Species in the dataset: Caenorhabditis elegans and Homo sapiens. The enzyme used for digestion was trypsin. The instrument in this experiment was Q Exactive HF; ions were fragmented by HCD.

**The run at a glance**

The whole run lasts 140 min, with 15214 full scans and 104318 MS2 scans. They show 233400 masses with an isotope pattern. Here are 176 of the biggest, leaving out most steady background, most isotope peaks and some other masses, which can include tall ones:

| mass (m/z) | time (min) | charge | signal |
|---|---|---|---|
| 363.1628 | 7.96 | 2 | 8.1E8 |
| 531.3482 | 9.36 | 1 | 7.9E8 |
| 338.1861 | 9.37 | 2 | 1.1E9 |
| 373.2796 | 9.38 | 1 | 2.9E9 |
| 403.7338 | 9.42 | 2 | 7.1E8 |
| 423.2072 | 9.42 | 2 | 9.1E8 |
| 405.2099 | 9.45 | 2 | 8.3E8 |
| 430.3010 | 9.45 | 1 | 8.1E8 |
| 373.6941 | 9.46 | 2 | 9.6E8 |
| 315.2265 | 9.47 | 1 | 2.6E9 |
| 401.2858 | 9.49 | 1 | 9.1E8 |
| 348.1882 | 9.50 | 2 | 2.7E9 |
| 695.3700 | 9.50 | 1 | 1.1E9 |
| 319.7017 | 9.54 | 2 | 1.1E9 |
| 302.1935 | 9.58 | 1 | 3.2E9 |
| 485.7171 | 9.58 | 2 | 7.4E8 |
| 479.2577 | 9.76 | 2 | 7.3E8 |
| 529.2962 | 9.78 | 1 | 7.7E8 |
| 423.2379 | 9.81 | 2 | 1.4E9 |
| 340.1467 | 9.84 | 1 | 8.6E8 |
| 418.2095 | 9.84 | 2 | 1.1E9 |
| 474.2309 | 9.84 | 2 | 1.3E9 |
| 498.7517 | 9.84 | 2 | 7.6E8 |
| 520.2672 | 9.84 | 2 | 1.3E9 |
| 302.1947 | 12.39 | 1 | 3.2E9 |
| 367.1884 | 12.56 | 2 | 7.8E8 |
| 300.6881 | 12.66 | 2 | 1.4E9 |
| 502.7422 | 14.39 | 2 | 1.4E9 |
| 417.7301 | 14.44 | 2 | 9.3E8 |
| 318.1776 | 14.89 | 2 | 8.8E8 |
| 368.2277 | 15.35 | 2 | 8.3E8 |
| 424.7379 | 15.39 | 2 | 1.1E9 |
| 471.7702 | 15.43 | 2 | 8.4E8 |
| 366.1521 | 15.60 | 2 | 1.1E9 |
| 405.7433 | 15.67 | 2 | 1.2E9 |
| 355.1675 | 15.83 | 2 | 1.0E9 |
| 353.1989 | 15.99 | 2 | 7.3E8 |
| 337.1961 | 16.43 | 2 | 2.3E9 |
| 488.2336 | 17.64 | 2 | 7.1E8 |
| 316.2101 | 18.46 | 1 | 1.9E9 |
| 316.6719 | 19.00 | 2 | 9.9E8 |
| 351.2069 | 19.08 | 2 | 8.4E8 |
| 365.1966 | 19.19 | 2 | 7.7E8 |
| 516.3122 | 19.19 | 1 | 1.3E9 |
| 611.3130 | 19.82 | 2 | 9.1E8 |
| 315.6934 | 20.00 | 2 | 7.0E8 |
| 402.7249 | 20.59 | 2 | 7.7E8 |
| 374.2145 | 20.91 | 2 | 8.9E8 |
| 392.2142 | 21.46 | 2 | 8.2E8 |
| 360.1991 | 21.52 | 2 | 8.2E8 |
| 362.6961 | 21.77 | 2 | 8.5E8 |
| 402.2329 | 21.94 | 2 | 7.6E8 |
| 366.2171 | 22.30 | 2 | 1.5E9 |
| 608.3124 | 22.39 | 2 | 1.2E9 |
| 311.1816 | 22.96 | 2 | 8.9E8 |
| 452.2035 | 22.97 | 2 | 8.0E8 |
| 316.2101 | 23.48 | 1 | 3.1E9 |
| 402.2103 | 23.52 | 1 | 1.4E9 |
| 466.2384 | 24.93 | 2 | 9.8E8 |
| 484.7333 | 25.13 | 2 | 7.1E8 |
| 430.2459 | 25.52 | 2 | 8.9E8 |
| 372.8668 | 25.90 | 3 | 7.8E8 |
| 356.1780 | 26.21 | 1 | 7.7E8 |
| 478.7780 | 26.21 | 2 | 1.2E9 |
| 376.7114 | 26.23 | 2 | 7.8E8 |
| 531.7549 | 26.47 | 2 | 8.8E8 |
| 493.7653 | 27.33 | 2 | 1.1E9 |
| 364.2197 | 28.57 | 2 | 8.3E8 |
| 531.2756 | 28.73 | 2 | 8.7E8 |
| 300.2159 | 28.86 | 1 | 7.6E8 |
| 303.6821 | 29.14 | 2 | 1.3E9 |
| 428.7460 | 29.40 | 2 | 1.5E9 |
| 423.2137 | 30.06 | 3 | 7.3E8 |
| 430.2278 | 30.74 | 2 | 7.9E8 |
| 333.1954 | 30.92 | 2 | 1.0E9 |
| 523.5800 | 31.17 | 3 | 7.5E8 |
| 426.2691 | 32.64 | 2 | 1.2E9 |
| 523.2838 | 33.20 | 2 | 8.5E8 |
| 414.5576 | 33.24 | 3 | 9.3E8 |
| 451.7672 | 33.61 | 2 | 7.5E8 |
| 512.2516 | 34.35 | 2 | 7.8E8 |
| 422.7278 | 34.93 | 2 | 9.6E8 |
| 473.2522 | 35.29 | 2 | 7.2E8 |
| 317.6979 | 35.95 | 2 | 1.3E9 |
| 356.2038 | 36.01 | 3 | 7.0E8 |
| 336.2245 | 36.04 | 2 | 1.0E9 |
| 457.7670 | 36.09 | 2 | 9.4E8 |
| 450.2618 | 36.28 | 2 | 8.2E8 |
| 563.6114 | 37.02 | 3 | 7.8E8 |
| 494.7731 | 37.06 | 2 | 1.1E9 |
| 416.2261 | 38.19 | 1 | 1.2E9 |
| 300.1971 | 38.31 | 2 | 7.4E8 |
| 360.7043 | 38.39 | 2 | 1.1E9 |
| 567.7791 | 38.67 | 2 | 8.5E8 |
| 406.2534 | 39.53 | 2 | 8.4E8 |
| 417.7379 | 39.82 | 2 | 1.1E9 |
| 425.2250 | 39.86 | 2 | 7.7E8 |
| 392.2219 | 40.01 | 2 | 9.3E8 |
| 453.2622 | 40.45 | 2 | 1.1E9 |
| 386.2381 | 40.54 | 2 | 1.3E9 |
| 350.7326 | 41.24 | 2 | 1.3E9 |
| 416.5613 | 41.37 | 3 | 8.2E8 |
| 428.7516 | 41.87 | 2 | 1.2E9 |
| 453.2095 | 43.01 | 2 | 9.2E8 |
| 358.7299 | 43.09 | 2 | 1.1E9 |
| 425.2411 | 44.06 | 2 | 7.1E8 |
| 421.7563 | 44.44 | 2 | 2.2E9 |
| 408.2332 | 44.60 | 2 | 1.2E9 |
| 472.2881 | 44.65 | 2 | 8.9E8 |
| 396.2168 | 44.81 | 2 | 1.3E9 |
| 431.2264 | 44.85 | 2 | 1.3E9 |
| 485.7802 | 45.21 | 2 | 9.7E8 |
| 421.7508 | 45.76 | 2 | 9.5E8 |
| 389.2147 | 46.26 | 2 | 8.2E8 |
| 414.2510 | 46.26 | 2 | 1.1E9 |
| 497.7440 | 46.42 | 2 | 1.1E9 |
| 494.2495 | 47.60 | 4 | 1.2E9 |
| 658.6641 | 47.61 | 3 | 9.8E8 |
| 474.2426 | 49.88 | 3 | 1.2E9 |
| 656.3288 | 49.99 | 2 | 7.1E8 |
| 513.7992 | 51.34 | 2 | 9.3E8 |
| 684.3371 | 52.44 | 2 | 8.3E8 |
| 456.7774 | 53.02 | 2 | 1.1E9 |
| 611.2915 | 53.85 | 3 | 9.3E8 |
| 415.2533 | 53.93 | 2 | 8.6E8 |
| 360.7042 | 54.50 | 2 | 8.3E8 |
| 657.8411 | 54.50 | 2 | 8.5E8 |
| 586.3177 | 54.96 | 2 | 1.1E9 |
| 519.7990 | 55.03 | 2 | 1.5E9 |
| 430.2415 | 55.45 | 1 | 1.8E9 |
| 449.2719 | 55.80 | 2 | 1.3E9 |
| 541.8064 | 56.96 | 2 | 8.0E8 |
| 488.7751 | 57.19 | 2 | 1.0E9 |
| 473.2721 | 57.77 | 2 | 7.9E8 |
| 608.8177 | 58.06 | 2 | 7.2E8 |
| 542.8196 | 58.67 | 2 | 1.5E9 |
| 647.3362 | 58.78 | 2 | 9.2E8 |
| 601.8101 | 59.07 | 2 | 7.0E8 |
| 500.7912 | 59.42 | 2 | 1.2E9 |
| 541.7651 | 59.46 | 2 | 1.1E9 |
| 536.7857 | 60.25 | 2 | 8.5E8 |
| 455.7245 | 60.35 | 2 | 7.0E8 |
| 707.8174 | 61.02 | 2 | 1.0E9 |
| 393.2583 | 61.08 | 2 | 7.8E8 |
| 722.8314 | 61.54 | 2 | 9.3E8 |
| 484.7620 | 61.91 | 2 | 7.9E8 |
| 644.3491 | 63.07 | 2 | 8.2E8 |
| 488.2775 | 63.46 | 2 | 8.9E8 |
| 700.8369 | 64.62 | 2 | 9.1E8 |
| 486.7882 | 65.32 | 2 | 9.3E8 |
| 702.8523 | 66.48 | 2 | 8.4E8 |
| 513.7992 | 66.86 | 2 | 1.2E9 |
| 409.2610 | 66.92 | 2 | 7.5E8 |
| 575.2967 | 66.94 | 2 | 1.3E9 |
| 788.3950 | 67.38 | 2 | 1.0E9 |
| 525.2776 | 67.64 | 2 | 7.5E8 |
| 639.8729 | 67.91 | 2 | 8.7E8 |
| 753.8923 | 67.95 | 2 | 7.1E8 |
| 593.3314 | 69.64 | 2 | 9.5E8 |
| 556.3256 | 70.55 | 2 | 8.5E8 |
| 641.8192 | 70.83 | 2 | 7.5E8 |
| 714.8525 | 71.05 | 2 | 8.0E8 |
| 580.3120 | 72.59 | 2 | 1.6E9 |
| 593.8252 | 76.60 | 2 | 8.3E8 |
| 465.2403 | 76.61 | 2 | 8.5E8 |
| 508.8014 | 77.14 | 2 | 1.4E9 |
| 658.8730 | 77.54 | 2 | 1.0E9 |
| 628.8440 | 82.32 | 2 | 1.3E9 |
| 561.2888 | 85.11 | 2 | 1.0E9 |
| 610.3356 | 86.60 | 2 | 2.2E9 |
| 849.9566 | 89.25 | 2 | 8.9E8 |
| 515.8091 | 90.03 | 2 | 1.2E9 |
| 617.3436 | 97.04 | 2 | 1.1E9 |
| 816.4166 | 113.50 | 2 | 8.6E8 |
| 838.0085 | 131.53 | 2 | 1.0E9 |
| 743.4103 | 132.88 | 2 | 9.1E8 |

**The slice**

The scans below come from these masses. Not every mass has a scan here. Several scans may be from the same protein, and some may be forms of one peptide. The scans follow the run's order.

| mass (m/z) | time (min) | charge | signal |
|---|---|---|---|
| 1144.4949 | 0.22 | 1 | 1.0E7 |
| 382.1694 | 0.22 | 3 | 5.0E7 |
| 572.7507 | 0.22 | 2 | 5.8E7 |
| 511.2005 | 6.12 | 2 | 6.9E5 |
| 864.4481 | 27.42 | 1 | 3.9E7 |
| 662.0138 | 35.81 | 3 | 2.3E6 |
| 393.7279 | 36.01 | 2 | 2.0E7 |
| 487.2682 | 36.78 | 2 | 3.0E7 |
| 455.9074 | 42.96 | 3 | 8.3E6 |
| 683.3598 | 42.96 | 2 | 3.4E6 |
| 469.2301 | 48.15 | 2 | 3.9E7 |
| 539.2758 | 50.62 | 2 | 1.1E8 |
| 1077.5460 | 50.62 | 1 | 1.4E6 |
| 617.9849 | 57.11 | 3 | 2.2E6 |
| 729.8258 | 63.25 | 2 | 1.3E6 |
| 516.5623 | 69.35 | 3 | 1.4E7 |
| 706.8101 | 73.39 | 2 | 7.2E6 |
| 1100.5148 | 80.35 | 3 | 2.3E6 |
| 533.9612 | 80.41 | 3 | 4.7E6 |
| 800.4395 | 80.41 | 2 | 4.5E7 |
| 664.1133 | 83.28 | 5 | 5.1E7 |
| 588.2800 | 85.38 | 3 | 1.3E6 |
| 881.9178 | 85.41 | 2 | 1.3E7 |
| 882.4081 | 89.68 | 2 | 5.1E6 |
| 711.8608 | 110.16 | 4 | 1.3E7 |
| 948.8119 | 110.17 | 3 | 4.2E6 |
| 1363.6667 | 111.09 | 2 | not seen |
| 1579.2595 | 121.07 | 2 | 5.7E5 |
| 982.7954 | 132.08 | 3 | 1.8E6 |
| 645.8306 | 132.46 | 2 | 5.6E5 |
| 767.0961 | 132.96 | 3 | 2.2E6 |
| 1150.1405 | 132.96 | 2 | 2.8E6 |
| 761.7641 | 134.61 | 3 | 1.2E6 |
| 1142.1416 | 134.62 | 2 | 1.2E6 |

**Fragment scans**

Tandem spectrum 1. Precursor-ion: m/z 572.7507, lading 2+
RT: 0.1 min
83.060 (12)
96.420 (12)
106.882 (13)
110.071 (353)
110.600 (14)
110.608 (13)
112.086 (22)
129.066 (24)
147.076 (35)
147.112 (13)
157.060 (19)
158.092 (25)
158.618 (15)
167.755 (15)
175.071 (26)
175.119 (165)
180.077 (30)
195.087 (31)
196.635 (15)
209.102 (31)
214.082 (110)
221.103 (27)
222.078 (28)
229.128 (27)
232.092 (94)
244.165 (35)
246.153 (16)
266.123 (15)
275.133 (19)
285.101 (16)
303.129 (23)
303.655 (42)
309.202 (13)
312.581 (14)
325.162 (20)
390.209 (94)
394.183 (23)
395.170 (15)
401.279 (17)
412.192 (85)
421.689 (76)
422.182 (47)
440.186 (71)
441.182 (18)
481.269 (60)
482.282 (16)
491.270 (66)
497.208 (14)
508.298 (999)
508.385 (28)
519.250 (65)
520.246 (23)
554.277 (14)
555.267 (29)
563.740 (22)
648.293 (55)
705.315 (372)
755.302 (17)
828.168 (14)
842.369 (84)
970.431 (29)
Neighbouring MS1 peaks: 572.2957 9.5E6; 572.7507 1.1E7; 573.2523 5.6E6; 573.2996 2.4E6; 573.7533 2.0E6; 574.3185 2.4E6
Possible peptides:
1. SSGAHGEEGSAR | 0.99
Protein: Cytochrome c oxidase subunit 6A1, mitochondrial (COX6A1, P12074, Homo sapiens)
Peaks accounted for: 110.071 (imm(H)) | 112.086 (imm(R-NH3)) | 129.066 (internal-GA) | 147.076 (a2) | 157.060 (b2-H2O) | 158.092 (y1-NH3) | 175.071 (b2) | 175.119 (y1) | 195.087 (internal-HG) | 209.102 (internal-AH) | 214.082 (b3-H2O) | 229.128 (y2-NH3) | 232.092 (b3) | 246.153 (y2) | 266.123 (internal-GAH) | 275.133 (a4) | 303.129 (b4) | 390.209 (y4) | 412.192 (a5) | 421.689 (y8++) | 422.182 (b5-H2O) | 440.186 (b5) | 497.208 (b6) | 519.250 (y5) | 563.740 (parent-H2O++) | 648.293 (y6) | 705.315 (y7) | 842.369 (y8) | 970.431 (y10)

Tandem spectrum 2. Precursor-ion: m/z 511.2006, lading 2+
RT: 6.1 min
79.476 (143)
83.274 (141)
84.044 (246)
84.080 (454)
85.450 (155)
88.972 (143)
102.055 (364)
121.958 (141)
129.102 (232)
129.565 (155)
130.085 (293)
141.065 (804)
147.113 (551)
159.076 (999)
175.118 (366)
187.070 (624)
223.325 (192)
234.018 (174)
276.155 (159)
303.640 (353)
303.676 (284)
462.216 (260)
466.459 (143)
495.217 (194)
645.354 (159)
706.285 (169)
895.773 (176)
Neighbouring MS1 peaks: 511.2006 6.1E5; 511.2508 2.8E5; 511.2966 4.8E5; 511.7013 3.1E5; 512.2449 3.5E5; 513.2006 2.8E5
Possible peptides:
1. GEEDEGEEK | 0.99
Protein: Zinc finger protein 771 (ZNF771, Q7L3S4, Homo sapiens)
Peaks accounted for: 84.044 (imm(E-H2O)) | 84.080 (imm(K-NH3)) | 102.055 (imm(E)) | 129.102 (y1-H2O) | 130.085 (y1-NH3) | 147.113 (y1) | 159.076 (a2) | 187.070 (b2) | 276.155 (y2) | 462.216 (y4) | 706.285 (y6)

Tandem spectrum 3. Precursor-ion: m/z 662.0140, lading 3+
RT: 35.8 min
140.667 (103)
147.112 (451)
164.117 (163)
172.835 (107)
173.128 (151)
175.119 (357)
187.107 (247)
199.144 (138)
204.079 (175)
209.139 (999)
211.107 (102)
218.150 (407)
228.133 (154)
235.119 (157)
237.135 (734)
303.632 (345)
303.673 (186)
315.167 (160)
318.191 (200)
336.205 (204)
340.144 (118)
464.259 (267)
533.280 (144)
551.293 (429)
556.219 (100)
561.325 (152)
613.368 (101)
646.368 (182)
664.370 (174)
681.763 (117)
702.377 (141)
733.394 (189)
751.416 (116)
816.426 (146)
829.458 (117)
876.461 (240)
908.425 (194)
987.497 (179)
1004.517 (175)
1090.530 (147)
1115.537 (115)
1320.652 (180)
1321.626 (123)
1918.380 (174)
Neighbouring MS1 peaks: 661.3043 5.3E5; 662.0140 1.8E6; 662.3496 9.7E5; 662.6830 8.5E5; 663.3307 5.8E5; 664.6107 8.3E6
Possible peptides:
1. HVVQSISTQQEK(+58.01)ETIAK | 0.75
Protein: ATP synthase peripheral stalk subunit b, mitochondrial (ATP5PB, P24539, Homo sapiens), if the peptide is right
Peaks accounted for: 147.112 (y1) | 199.144 (internal-VV) | 209.139 (a2) | 218.150 (y2) | 228.133 (internal-VQ) | 237.135 (b2) | 315.167 (internal-VQS) | 318.191 (b3-H2O) | 336.205 (b3) | 464.259 (b4) | 533.280 (b5-H2O) | 551.293 (b5) | 561.325 (y5) | 646.368 (b6-H2O) | 664.370 (b6) | 733.394 (b7-H2O) | 751.416 (b7) | 816.426 (y14-NH3++) | 876.461 (y7) | 987.497 (y8-NH3) | 1004.517 (y8) | 1115.537 (y9-NH3) | 1320.652 (y11)

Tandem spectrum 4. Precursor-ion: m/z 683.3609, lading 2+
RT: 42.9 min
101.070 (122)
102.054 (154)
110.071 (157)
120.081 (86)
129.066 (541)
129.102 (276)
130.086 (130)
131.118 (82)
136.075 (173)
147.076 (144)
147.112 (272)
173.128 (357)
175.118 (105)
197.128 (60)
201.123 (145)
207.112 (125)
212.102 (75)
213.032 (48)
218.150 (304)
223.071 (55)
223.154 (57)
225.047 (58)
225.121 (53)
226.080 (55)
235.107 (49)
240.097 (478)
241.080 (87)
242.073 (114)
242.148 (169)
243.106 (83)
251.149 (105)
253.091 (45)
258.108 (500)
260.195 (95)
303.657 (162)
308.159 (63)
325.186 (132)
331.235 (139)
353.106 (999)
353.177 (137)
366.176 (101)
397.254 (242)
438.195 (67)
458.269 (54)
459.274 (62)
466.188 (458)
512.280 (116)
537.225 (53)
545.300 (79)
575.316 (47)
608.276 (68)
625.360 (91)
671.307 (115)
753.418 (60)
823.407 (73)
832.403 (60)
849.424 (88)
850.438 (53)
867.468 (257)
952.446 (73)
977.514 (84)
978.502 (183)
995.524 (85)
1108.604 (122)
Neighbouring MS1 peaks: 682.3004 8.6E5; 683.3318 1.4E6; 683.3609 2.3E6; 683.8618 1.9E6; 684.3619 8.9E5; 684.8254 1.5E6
Possible peptides:
1. EQIQNQLDHLK | 0.99
Protein: Zinc finger protein RFP (TRIM27, P14373, Homo sapiens)
Peaks accounted for: 101.070 (imm(Q)) | 102.054 (a1) | 110.071 (imm(H)) | 129.102 (y1-H2O) | 130.086 (y1-NH3) | 147.112 (y1) | 240.097 (b2-H2O) | 241.080 (b2-NH3) | 258.108 (b2) | 260.195 (y2) | 353.177 (b3-H2O) | 366.176 (internal-LDH) | 397.254 (y3) | 512.280 (y4) | 625.360 (y5) | 753.418 (y6) | 850.438 (y7-NH3) | 867.468 (y7) | 977.514 (y8-H2O) | 978.502 (y8-NH3) | 995.524 (y8) | 1108.604 (y9)

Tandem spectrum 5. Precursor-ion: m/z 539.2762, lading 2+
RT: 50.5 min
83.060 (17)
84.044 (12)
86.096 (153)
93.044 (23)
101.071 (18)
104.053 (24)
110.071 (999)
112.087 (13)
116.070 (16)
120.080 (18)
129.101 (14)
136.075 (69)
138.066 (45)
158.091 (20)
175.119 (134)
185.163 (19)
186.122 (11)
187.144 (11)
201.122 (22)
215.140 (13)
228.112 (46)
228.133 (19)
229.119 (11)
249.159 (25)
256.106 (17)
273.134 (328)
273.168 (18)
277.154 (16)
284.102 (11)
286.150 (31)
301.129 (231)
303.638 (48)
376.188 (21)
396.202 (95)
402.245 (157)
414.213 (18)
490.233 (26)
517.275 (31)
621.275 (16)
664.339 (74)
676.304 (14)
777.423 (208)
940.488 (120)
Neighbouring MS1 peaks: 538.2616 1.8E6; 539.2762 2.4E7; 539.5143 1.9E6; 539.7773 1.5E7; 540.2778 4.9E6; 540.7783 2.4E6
Possible peptides:
1. HYLFDVQR | 0.99
Protein: ATP synthase peripheral stalk subunit b, mitochondrial (ATP5PB, P24539, Homo sapiens)
Peaks accounted for: 84.044 (imm(Q-NH3)) | 86.096 (imm(L/I)) | 101.071 (imm(Q)) | 110.071 (imm(H)) | 112.087 (imm(R-NH3)) | 120.080 (imm(F)) | 136.075 (imm(Y)) | 158.091 (y1-NH3) | 175.119 (y1) | 228.133 (internal-VQ) | 249.159 (internal-YL-CO) | 273.134 (a2) | 277.154 (internal-YL) | 286.150 (y2-NH3) | 301.129 (b2) | 376.188 (internal-LFD) | 396.202 (b3-H2O) | 402.245 (y3) | 414.213 (b3) | 517.275 (y4) | 664.339 (y5) | 676.304 (b5) | 777.423 (y6) | 940.488 (y7)

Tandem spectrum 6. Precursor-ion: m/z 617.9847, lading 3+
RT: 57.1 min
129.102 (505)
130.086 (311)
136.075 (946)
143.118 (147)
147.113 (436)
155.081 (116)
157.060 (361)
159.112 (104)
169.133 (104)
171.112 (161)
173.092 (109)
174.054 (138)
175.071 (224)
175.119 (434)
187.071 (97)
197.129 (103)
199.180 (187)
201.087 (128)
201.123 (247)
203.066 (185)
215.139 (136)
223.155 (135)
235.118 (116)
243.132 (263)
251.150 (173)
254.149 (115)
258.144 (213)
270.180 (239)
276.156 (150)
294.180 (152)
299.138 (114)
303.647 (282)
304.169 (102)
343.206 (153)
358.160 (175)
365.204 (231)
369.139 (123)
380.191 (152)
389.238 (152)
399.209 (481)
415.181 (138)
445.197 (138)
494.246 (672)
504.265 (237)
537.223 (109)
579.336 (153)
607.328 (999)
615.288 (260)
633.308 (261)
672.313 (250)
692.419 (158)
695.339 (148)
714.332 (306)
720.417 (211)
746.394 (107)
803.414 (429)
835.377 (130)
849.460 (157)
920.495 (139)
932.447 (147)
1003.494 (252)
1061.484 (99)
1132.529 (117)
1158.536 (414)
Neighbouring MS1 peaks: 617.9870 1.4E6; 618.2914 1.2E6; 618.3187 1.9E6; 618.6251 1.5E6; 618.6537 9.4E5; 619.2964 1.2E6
Possible peptides:
1. RAHELIEAEGIEDIEK | 0.99
Protein: SAFB-like transcription modulator (SLTM, Q9NWH9, Homo sapiens)
Peaks accounted for: 129.102 (y1-H2O) | 130.086 (y1-NH3) | 147.113 (y1) | 258.144 (y2-H2O) | 276.156 (y2) | 304.169 (b5++) | 358.160 (internal-IED) | 365.204 (b3) | 380.191 (internal-HEL) | 389.238 (y3) | 415.181 (internal-GIED) | 494.246 (b4) | 504.265 (y4) | 579.336 (a5) | 607.328 (b5) | 633.308 (y5) | 692.419 (a6) | 720.417 (b6) | 746.394 (y6) | 803.414 (y7) | 849.460 (b7) | 920.495 (b8) | 932.447 (y8) | 1003.494 (y9) | 1132.529 (y10)

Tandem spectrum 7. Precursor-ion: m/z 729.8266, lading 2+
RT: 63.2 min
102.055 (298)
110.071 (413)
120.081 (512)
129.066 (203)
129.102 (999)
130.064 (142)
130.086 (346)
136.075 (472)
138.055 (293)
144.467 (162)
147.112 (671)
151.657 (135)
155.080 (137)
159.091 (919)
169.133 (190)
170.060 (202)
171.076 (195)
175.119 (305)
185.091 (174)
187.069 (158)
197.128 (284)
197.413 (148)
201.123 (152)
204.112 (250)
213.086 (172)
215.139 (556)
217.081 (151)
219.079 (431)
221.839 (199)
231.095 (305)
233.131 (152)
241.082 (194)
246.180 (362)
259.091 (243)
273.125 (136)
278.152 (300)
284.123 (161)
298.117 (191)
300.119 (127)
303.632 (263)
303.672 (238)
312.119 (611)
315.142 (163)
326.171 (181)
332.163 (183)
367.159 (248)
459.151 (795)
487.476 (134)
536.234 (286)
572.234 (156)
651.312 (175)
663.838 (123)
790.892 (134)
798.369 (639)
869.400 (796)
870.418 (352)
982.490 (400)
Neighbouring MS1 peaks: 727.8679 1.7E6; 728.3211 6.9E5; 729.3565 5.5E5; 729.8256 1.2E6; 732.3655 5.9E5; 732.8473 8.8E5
Possible peptides:
1. EEAM(+15.99)IAYVEEMK | 0.99
Protein: Acyl-CoA-binding domain-containing protein 5 (ACBD5, Q5T8D3, Homo sapiens)
Peaks accounted for: 102.055 (a1) | 129.102 (y1-H2O) | 130.086 (y1-NH3) | 136.075 (imm(Y)) | 147.112 (y1) | 231.095 (a2) | 241.082 (b2-H2O) | 259.091 (b2) | 278.152 (y2) | 312.119 (b3-H2O) | 332.163 (internal-AM(+15.99)I) | 459.151 (b4-H2O) | 536.234 (y4) | 572.234 (b5-H2O) | 798.369 (y6) | 869.400 (y7) | 982.490 (y8)

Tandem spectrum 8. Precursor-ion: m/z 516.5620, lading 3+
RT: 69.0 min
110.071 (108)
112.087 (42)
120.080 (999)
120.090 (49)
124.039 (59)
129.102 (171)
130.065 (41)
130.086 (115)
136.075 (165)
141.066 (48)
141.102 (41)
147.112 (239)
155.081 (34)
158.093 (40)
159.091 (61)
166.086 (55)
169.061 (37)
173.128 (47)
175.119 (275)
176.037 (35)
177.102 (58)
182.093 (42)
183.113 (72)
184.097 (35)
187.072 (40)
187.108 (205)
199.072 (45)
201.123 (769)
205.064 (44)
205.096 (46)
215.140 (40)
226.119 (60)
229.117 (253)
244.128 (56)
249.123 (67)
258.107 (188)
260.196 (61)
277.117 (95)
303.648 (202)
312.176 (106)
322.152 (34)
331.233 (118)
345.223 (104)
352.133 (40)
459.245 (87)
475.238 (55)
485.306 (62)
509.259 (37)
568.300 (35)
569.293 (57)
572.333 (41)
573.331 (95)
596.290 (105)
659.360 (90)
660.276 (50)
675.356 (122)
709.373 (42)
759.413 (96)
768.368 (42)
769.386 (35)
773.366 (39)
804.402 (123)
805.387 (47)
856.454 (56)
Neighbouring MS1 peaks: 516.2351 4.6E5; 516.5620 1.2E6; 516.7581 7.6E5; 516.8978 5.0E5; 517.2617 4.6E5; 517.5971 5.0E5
Possible peptides: none found

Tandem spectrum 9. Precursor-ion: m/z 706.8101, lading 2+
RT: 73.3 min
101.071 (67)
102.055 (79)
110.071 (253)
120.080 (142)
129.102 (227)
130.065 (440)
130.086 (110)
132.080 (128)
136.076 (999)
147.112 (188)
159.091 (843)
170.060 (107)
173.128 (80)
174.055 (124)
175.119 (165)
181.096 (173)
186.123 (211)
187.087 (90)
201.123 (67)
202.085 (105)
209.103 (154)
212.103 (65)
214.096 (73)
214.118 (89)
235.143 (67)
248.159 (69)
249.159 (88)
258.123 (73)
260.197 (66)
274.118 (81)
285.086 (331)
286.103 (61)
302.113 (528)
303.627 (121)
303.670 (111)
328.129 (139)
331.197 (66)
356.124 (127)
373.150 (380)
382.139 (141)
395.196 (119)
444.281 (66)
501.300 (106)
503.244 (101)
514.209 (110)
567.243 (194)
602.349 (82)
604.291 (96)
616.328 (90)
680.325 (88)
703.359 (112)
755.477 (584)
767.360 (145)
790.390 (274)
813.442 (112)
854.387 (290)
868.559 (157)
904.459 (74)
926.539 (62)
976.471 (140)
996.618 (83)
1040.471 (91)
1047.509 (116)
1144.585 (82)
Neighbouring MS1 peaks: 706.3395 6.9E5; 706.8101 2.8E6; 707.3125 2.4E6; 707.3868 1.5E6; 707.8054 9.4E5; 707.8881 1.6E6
Possible peptides:
1. WDAWSSLGDM(+15.99)TK | 0.99
Protein: Acyl-CoA-binding domain-containing protein 5 (ACBD5, Q5T8D3, Homo sapiens)
Peaks accounted for: 129.102 (y1-H2O) | 130.086 (y1-NH3) | 147.112 (y1) | 159.091 (imm(W)) | 248.159 (y2) | 274.118 (a2) | 302.113 (b2) | 331.197 (y3-CH4SO) | 373.150 (b3) | 395.196 (y3) | 503.244 (y5-CH4SO) | 567.243 (y5) | 616.328 (y6-CH4SO) | 680.325 (y6) | 703.359 (y7-CH4SO) | 767.360 (y7) | 790.390 (y8-CH4SO) | 854.387 (y8) | 976.471 (y9-CH4SO) | 1040.471 (y9) | 1047.509 (y10-CH4SO)

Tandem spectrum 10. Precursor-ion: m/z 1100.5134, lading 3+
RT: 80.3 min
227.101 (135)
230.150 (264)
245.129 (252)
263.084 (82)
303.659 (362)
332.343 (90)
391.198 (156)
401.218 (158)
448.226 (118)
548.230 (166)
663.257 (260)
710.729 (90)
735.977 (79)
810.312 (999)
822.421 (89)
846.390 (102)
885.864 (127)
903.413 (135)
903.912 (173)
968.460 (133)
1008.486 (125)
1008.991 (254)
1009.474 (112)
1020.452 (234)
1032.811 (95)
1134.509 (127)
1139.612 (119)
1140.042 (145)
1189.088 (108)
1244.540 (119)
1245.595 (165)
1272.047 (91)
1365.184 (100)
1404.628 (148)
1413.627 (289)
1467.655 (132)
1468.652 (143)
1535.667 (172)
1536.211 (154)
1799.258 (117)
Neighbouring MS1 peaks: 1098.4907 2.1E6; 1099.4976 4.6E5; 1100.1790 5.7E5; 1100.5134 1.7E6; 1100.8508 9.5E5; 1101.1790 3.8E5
Possible peptides:
1. TKPFPWGDGNHTLFHN(-17.03)PHVNPLPTGYEDE | 0.15
2. TKPFPWGDGN(-17.03)HTLFHNPHVNPLPTGYEDE | 0.15
Positional isomers that this scan does not fully resolve.
Protein: Cytochrome c oxidase subunit 6A1, mitochondrial (COX6A1, P12074, Homo sapiens), if the peptide is right
Peaks accounted for, assuming the first: 230.150 (b2) | 245.129 (internal-PF) | 263.084 (y2) | 448.226 (internal-PHVN) | 548.230 (internal-PTGYE) | 663.257 (internal-PTGYED) | 810.312 (y7) | 968.460 (b9-H2O) | 1020.452 (y9) | 1134.509 (y10) | 1189.088 (b21++) | 1245.595 (b22++) | 1272.047 (y23++) | 1404.628 (y25-H2O++) | 1413.627 (y25++) | 1467.655 (y13) | 1468.652 (y13 M+1) | 1535.667 (y27++)

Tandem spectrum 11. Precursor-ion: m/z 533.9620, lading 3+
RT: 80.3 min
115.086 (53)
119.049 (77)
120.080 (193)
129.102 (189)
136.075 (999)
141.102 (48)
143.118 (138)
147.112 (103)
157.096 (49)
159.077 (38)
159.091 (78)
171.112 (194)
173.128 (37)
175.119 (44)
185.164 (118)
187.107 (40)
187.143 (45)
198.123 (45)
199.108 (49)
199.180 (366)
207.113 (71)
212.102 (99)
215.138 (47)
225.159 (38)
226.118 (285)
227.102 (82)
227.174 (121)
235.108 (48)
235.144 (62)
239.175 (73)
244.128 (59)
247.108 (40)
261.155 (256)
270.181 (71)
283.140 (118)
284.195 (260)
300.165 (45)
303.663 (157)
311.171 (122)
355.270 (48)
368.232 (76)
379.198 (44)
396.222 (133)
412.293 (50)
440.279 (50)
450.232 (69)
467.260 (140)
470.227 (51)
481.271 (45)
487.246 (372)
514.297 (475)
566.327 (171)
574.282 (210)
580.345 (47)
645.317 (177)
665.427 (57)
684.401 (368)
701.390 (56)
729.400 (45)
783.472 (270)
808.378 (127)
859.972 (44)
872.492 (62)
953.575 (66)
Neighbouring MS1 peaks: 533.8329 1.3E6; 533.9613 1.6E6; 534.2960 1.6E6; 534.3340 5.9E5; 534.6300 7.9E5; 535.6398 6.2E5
Possible peptides:
1. LLPQGLAVYASPENK | 0.99
Protein: Large ribosomal subunit protein bL9m (MRPL9, Q9BYD2, Homo sapiens)
Peaks accounted for: 129.102 (y1-H2O) | 136.075 (imm(Y)) | 147.112 (y1) | 199.180 (a2) | 227.174 (b2) | 244.128 (y4++) | 261.155 (y2) | 283.140 (internal-PQG) | 396.222 (internal-LPQG) | 467.260 (internal-PQGLA) | 470.227 (y4-NH3) | 487.246 (y4) | 566.327 (internal-PQGLAV) | 574.282 (y5) | 645.317 (y6) | 808.378 (y7)
Likely interfering peptide: IGIVGLPNVGK, charge 2, m/z 533.83; its peaks: 171.112 (b2) | 284.195 (b3) | 514.297 (y5) | 684.401 (y7) | 783.472 (y8) | 953.575 (y10)

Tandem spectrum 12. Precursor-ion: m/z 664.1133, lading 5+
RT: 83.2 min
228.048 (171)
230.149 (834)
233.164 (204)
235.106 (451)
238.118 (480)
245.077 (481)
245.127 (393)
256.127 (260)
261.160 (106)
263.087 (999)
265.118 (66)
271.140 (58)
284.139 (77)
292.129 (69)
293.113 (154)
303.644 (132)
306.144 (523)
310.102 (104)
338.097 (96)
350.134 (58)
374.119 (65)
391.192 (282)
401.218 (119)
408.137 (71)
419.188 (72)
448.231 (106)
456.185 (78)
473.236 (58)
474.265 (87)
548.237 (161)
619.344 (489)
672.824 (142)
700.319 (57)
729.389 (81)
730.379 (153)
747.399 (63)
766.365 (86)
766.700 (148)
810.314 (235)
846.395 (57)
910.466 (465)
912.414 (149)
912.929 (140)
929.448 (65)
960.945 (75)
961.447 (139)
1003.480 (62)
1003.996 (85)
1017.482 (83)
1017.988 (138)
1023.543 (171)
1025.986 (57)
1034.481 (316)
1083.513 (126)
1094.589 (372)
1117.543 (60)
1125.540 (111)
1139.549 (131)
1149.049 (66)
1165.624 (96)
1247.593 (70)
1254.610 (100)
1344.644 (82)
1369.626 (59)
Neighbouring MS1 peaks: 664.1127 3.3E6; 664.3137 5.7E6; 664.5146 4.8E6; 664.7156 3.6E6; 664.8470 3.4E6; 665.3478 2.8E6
Possible peptides:
1. TKPFPWGDGNHTLFHNPHVNPLPTGYEDE | 0.60
Protein: Cytochrome c oxidase subunit 6A1, mitochondrial (COX6A1, P12074, Homo sapiens), if the peptide is right
Peaks accounted for: 230.149 (b2) | 238.118 (internal-PTG-H2O) | 245.077 (y2-H2O) | 256.127 (internal-PTG) | 263.087 (y2) | 350.134 (internal-GYE) | 374.119 (y3-H2O) | 408.137 (internal-YED) | 419.188 (internal-PTGY) | 448.231 (internal-NPHV) | 456.185 (internal-PWGD) | 474.265 (b4) | 548.237 (internal-PTGYE) | 766.365 (b20+++) | 766.700 (b20+++ M+1) | 810.314 (y7) | 912.414 (b8-NH3) | 929.448 (b8) | 1083.513 (b19-NH3++) | 1149.049 (b20++) | 1344.644 (b24-NH3++)
Likely interfering peptide: YAALYQPLFDK, charge 2, m/z 664.85; its peaks: 235.106 (b2) | 306.144 (b3) | 619.344 (y5) | 747.399 (y6) | 910.466 (y7) | 1023.543 (y8) | 1094.589 (y9) | 1165.624 (y10)

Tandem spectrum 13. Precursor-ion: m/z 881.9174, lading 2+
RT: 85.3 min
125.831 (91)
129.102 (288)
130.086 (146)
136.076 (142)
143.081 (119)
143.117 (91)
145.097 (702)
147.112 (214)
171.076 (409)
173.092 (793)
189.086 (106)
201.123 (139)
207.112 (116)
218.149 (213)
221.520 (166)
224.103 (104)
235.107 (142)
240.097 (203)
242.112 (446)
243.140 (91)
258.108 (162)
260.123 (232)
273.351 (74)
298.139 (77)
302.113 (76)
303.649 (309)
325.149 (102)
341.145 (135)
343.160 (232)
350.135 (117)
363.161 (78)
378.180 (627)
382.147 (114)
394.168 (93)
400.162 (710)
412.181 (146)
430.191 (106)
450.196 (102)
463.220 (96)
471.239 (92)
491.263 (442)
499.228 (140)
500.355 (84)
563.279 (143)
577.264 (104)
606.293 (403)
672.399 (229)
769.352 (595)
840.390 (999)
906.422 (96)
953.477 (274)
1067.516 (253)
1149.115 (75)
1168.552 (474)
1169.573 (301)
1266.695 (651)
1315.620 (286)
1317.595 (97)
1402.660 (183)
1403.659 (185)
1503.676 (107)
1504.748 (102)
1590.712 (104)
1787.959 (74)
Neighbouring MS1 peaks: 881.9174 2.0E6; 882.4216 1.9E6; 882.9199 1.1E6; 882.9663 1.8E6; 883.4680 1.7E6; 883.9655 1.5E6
Possible peptides:
1. TASTSFTNIAYDLC(+57.02)AK | 0.99
Protein: Heparan sulfate 2-O-sulfotransferase 1 (HS2ST1, Q7LGA3, Homo sapiens)
Peaks accounted for: 129.102 (y1-H2O) | 130.086 (y1-NH3) | 136.076 (imm(Y)) | 145.097 (a2) | 147.112 (y1) | 171.076 (internal-ST-H2O) | 173.092 (b2) | 189.086 (internal-ST) | 201.123 (y2-NH3) | 207.112 (internal-SF-CO) | 218.149 (y2) | 235.107 (internal-SF) | 242.112 (b3-H2O) | 260.123 (b3) | 343.160 (b4-H2O) | 350.135 (internal-AYD) | 378.180 (y3) | 430.191 (b5-H2O) | 450.196 (internal-SFTN) | 463.220 (internal-IAYD) | 491.263 (y4) | 577.264 (b6-H2O) | 606.293 (y5) | 769.352 (y6) | 840.390 (y7) | 906.422 (b9-NH3) | 953.477 (y8) | 1067.516 (y9) | 1168.552 (y10) | 1315.620 (y11) | 1402.660 (y12) | 1403.659 (y12 M+1)

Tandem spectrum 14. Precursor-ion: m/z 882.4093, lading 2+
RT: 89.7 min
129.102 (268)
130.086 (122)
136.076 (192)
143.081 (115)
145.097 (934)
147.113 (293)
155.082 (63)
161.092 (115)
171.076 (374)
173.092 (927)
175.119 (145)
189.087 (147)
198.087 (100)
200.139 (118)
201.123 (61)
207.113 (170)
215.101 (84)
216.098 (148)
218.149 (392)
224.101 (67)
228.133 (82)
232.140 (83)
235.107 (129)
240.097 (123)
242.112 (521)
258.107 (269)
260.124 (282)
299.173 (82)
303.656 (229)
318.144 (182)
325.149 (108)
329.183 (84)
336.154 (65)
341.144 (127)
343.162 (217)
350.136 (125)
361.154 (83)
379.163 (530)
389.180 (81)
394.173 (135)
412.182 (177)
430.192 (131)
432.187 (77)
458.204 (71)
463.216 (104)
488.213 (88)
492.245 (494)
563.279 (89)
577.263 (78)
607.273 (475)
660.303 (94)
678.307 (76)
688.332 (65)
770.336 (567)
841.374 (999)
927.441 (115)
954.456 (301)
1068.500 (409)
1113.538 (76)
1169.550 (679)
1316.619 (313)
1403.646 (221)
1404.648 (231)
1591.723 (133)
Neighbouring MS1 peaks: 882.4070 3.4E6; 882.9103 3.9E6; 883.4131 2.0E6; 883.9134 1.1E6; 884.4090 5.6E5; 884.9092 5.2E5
Possible peptides: none found

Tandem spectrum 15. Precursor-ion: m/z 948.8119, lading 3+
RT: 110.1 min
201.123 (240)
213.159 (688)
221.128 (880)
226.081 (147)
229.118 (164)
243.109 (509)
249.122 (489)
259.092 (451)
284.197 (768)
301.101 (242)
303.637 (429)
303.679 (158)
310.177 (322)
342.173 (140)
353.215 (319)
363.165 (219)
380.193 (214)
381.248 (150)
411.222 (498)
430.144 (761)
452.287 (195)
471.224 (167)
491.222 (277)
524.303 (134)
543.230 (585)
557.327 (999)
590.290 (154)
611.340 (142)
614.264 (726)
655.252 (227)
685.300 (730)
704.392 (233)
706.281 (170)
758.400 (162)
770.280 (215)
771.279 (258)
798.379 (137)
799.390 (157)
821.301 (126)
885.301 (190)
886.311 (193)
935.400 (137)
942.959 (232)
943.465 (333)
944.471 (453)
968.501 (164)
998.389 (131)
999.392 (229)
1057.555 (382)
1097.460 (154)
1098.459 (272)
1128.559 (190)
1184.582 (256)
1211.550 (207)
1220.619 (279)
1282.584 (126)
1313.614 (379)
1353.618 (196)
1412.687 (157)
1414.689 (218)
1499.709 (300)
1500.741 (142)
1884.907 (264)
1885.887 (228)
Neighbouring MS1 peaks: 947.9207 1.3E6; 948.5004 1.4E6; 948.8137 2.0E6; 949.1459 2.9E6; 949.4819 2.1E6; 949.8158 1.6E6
Possible peptides:
1. TFNQVEIKPEMIGHYLGEFSITYK | 0.99
Protein: Small ribosomal subunit protein uS19 (RPS15, P62841, Homo sapiens)
Peaks accounted for: 221.128 (a2) | 249.122 (b2) | 310.177 (y2) | 342.173 (internal-NQV) | 363.165 (b3) | 411.222 (y3) | 471.224 (internal-PEMI) | 491.222 (b4) | 524.303 (y4) | 590.290 (b5) | 611.340 (y5) | 758.400 (y6) | 942.959 (y16++) | 943.465 (y16++ M+1) | 944.471 (y8) | 1057.555 (b9) | 1220.619 (y10) | 1414.689 (y12) | 1884.907 (y16)

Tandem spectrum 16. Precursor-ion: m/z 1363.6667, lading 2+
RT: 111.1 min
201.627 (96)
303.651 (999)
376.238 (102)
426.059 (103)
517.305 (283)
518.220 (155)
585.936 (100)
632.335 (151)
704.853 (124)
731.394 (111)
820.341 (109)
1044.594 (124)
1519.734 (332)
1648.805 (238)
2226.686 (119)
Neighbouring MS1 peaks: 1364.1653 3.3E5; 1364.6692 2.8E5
Possible peptides:
1. YGISNIDTTIEGTSDDLTVVDAASLR | 0.60
Protein: Mitochondrial fission factor (MFF, Q9GZY8, Homo sapiens), if the peptide is right
Peaks accounted for: 517.305 (y5) | 518.220 (b5-NH3) | 632.335 (y6) | 731.394 (y7) | 1044.594 (y10) | 1519.734 (y15) | 1648.805 (y16)

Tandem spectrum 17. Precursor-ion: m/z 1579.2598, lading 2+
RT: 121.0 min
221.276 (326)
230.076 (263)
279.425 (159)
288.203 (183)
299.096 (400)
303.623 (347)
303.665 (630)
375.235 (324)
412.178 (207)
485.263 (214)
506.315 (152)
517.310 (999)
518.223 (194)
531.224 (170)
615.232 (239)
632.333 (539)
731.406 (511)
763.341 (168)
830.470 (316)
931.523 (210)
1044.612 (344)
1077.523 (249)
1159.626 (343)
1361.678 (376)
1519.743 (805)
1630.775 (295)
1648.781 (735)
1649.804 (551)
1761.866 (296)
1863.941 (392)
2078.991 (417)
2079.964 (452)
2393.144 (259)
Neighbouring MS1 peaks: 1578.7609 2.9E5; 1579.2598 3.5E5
Possible peptides:
1. NDSLYGISNIDTTIEGTSDDLTVVDAASLR with an M+2 precursor | 0.98
Protein: a variant or close relative of Mitochondrial fission factor (MFF, Q9GZY8, Homo sapiens)
Peaks accounted for: 230.076 (b2) | 288.203 (y2) | 299.096 (b3-H2O) | 375.235 (y3) | 412.178 (b4-H2O) | 517.310 (y5) | 632.333 (y6) | 731.406 (y7) | 830.470 (y8) | 931.523 (y9) | 1044.612 (y10) | 1077.523 (b10) | 1159.626 (y11) | 1361.678 (y13) | 1519.743 (y15) | 1630.775 (y16-H2O) | 1648.781 (y16) | 1761.866 (y17) | 2078.991 (y20) | 2393.144 (y23)

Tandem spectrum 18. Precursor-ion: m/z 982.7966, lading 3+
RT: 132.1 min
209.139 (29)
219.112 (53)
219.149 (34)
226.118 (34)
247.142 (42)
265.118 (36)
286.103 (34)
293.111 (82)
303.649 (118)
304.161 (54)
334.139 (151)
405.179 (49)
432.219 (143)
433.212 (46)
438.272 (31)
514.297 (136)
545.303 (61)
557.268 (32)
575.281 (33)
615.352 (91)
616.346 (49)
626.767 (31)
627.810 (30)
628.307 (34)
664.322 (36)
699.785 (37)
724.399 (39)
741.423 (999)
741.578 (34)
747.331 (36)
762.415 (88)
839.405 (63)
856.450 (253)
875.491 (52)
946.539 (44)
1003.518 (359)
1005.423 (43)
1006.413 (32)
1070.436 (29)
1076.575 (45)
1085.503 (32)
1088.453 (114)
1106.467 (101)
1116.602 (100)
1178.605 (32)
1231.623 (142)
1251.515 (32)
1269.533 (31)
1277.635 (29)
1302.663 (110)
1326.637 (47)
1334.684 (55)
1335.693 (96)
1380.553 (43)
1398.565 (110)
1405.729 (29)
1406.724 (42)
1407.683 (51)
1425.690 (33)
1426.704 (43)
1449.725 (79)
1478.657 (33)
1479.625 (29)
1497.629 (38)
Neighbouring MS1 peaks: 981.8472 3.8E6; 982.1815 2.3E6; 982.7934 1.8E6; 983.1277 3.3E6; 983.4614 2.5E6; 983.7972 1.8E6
Possible peptides:
1. TVGM(+15.99)VAGDEETYEVFADLFDPVIQER | 0.99
Protein: Creatine kinase U-type, mitochondrial (CKMT1A, P12532, Homo sapiens)
Peaks accounted for: 219.112 (internal-FA) | 219.149 (internal-VF-CO) | 247.142 (internal-VF) | 265.118 (internal-TY) | 293.111 (internal-YE) | 304.161 (y2) | 334.139 (internal-FAD) | 405.179 (b4) | 432.219 (y3) | 438.272 (internal-PVIQ) | 545.303 (y4) | 557.268 (b6-H2O) | 575.281 (b6) | 724.399 (y6-NH3) | 741.423 (y6) | 747.331 (b8) | 856.450 (y7) | 1003.518 (y8) | 1005.423 (b10) | 1088.453 (b11-H2O) | 1106.467 (b11) | 1116.602 (y9) | 1231.623 (y10) | 1251.515 (b12-H2O) | 1269.533 (b12) | 1302.663 (y11) | 1380.553 (b13-H2O) | 1398.565 (b13) | 1449.725 (y12) | 1479.625 (b14-H2O) | 1497.629 (b14)
Likely interfering peptide: HVSAPEFATSGVAAVLAGTTEAIFTPLER, charge 3, m/z 981.51; its peaks: 514.297 (y4) | 762.415 (y6) | 839.405 (b8) | 875.491 (y7) | 946.539 (y8) | 1334.684 (y12) | 1405.729 (y13)

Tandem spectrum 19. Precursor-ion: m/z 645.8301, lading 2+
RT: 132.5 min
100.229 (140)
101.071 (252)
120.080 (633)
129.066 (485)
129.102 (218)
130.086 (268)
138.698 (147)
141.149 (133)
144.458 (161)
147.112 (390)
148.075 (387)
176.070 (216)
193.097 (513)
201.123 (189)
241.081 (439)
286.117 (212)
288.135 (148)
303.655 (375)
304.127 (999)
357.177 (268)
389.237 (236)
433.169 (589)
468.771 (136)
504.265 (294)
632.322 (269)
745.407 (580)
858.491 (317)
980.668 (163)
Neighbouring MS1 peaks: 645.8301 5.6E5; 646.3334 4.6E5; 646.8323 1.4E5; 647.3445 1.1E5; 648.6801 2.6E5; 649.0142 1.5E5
Possible peptides:
1. (+27.99)-FQELLQDLEK | 0.90
Protein: Large ribosomal subunit protein mL64 (GADD45GIP1, Q8TAE8, Homo sapiens)
Peaks accounted for: 101.071 (imm(Q)) | 120.080 (imm(F)) | 129.102 (y1-H2O) | 130.086 (y1-NH3) | 147.112 (y1) | 148.075 (a1) | 176.070 (b1) | 286.117 (b2-H2O) | 304.127 (b2) | 357.177 (internal-LQD) | 389.237 (y3) | 433.169 (b3) | 504.265 (y4) | 632.322 (y5) | 745.407 (y6) | 858.491 (y7)

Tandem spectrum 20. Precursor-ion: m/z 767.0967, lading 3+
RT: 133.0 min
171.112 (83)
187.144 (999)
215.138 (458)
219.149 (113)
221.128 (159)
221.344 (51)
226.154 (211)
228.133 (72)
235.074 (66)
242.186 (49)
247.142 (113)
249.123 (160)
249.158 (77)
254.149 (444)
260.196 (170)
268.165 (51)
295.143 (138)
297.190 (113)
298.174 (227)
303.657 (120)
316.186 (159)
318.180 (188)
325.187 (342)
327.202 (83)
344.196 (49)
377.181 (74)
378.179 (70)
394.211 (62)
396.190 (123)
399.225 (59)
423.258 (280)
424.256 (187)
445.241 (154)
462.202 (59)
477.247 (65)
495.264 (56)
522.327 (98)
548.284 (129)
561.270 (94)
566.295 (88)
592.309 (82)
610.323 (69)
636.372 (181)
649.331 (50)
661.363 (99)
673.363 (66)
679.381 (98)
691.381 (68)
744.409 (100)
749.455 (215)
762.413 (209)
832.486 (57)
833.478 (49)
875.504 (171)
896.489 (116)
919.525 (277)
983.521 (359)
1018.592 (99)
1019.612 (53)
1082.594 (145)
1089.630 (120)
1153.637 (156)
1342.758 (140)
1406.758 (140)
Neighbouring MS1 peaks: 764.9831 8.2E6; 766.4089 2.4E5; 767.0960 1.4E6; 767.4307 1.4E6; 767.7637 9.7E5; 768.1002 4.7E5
Possible peptides:
1. TLTFFVALPGVAVSM(+15.99)LNVYLK | 0.99
Protein: Cytochrome c oxidase subunit 6A1, mitochondrial (COX6A1, P12074, Homo sapiens)
Peaks accounted for: 171.112 (internal-VA) | 187.144 (a2) | 215.138 (b2) | 219.149 (internal-FV-CO) | 221.128 (internal-TF-CO) | 228.133 (internal-LN) | 235.074 (internal-SM(+15.99)) | 242.186 (y2-H2O) | 247.142 (internal-FV) | 249.123 (internal-TF) | 254.149 (internal-PGV) | 260.196 (y2) | 268.165 (internal-LPG) | 295.143 (internal-FF) | 298.174 (b3-H2O) | 316.186 (b3) | 318.180 (internal-FVA) | 325.187 (internal-PGVA) | 327.202 (internal-LNV) | 377.181 (internal-NVY) | 378.179 (internal-TFF-H2O) | 394.211 (internal-FFV) | 396.190 (internal-TFF) | 423.258 (y3) | 424.256 (internal-PGVAV) | 445.241 (b4-H2O) | 462.202 (internal-SM(+15.99)LN) | 522.327 (y4) | 592.309 (b5-H2O) | 610.323 (b5) | 636.372 (y5) | 691.381 (b6-H2O) | 749.455 (y6) | 762.413 (b7-H2O) | 832.486 (y7-CH4SO) | 875.504 (b8-H2O) | 896.489 (y7) | 919.525 (y8-CH4SO) | 983.521 (y8) | 1018.592 (y9-CH4SO) | 1082.594 (y9) | 1089.630 (y10-CH4SO) | 1406.758 (y13)

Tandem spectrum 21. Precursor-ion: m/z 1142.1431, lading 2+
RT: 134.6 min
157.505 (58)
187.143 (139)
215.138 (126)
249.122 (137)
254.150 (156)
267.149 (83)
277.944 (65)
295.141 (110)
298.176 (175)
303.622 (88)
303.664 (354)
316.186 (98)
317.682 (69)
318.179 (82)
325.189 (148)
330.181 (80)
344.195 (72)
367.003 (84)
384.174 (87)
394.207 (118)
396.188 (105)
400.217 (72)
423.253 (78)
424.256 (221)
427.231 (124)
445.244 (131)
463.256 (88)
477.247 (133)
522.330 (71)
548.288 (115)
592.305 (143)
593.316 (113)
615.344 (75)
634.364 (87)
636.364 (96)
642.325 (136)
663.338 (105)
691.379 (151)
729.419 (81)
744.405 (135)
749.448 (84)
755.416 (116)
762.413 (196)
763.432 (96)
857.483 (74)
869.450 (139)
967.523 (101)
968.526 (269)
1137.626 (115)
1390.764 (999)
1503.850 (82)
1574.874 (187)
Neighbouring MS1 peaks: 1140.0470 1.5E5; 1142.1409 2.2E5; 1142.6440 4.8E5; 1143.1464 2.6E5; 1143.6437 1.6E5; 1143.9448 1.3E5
Compared with scan 20, this peptide measures about 16.00 Da lighter. The peaks in common include scan 20's b2, b3, y3, y4, y5 and y6. Shifted by that mass: scan 20's y8 to 967.523, y13 to 1390.764.
Possible peptides:
1. TLTFFVALPGVAVSMLNVYLK | 0.99
Protein: Cytochrome c oxidase subunit 6A1, mitochondrial (COX6A1, P12074, Homo sapiens)
Peaks accounted for: 187.143 (a2) | 215.138 (b2) | 249.122 (internal-TF) | 254.150 (internal-PGV) | 267.149 (internal-FF-CO) | 295.141 (internal-FF) | 298.176 (b3-H2O) | 316.186 (b3) | 318.179 (internal-FVA) | 394.207 (internal-FFV) | 396.188 (internal-TFF) | 423.253 (y3) | 424.256 (internal-PGVAV) | 445.244 (b4-H2O) | 463.256 (b4) | 522.330 (y4) | 592.305 (b5-H2O) | 636.364 (y5) | 691.379 (b6-H2O) | 749.448 (y6) | 762.413 (b7-H2O) | 967.523 (y8) | 1137.626 (y10) | 1390.764 (y13) | 1503.850 (y14) | 1574.874 (y15)

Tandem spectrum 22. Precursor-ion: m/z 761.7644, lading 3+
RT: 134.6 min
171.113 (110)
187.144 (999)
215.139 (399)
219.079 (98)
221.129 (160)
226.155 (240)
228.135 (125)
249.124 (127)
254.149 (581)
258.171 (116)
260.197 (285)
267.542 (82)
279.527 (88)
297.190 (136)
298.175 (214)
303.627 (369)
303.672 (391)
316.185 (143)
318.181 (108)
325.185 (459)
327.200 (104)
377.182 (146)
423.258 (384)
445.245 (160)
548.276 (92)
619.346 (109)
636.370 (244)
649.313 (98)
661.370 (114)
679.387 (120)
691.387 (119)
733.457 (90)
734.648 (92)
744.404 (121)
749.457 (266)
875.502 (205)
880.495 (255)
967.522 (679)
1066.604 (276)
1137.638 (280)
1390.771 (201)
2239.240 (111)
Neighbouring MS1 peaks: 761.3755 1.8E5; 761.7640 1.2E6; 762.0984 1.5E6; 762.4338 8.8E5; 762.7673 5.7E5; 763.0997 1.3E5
Same neutral mass as scan 21, at another charge and at about the same time. Recurring here: that scan's b2, b3, y3, y5, y6, y8, y10 and y13.
Possible peptides:
1. TLTFFVALPGVAVSMLNVYLK | 0.99
Protein: Cytochrome c oxidase subunit 6A1, mitochondrial (COX6A1, P12074, Homo sapiens)
Peaks accounted for: 171.113 (internal-VA) | 187.144 (a2) | 215.139 (b2) | 219.079 (internal-SM) | 221.129 (internal-TF-CO) | 228.135 (internal-LN) | 249.124 (internal-TF) | 254.149 (internal-PGV) | 260.197 (y2) | 298.175 (b3-H2O) | 316.185 (b3) | 318.181 (internal-FVA) | 325.185 (internal-PGVA) | 327.200 (internal-LNV) | 377.182 (internal-NVY) | 423.258 (y3) | 445.245 (b4-H2O) | 619.346 (y5-NH3) | 636.370 (y5) | 691.387 (b6-H2O) | 749.457 (y6) | 875.502 (b8-H2O) | 880.495 (y7) | 967.522 (y8) | 1066.604 (y9) | 1137.638 (y10) | 1390.771 (y13)

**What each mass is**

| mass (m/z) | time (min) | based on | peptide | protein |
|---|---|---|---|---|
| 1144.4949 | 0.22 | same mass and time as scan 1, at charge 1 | SSGAHGEEGSAR | COX6A1 |
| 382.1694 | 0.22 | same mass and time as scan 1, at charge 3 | SSGAHGEEGSAR | COX6A1 |
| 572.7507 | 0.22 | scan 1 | SSGAHGEEGSAR | COX6A1 |
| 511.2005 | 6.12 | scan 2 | GEEDEGEEK | ZNF771 |
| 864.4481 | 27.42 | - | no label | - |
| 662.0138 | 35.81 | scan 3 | HVVQSISTQQEK(+58.01)ETIAK (uncertain) | ATP5PB, if the peptide is right |
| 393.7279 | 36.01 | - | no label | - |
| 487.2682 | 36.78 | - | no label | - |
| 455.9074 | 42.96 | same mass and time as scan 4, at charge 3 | EQIQNQLDHLK | TRIM27 |
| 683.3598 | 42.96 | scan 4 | EQIQNQLDHLK | TRIM27 |
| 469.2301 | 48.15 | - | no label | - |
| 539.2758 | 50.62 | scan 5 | HYLFDVQR | ATP5PB |
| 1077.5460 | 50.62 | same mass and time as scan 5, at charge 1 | HYLFDVQR | ATP5PB |
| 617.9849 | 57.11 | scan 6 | RAHELIEAEGIEDIEK | SLTM |
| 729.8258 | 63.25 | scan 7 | EEAM(+15.99)IAYVEEMK | ACBD5 |
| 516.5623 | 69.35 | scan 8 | no label | - |
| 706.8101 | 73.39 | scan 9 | WDAWSSLGDM(+15.99)TK | ACBD5 |
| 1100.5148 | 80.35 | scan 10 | TKPFPWGDGNHTLFHN(-17.03)PHVNPLPTGYEDE (only a guess) | COX6A1, if the peptide is right |
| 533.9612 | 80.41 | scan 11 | LLPQGLAVYASPENK | MRPL9 |
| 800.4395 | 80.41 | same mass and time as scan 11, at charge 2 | LLPQGLAVYASPENK | MRPL9 |
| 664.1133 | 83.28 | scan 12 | TKPFPWGDGNHTLFHNPHVNPLPTGYEDE (uncertain) | COX6A1, if the peptide is right |
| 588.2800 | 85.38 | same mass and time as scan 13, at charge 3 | TASTSFTNIAYDLC(+57.02)AK | HS2ST1 |
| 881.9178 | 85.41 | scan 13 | TASTSFTNIAYDLC(+57.02)AK | HS2ST1 |
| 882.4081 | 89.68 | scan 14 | no label | - |
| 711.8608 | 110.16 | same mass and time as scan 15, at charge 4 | TFNQVEIKPEMIGHYLGEFSITYK | RPS15 |
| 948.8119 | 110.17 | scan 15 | TFNQVEIKPEMIGHYLGEFSITYK | RPS15 |
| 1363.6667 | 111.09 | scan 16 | YGISNIDTTIEGTSDDLTVVDAASLR (uncertain) | MFF, if the peptide is right |
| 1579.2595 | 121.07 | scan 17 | NDSLYGISNIDTTIEGTSDDLTVVDAASLR with an M+2 precursor | a variant or close relative of MFF |
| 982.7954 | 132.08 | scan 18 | TVGM(+15.99)VAGDEETYEVFADLFDPVIQER | CKMT1A |
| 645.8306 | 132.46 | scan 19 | (+27.99)-FQELLQDLEK | GADD45GIP1 |
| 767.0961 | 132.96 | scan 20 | TLTFFVALPGVAVSM(+15.99)LNVYLK | COX6A1 |
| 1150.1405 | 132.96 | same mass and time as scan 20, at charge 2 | TLTFFVALPGVAVSM(+15.99)LNVYLK | COX6A1 |
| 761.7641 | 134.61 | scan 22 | TLTFFVALPGVAVSMLNVYLK | COX6A1 |
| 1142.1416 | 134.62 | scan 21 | TLTFFVALPGVAVSMLNVYLK | COX6A1 |

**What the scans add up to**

- Scans 1, 20, 21 and 22: 2 peptides of Cytochrome c oxidase subunit 6A1, mitochondrial (COX6A1, P12074, Homo sapiens). These scans cover residues 25-36 and 40-60 of its 109 residues. Scans 10 and 12 may belong here too.
- Scans 7 and 9: 2 peptides of Acyl-CoA-binding domain-containing protein 5 (ACBD5, Q5T8D3, Homo sapiens). These scans cover residues 99-122 of its 534 residues.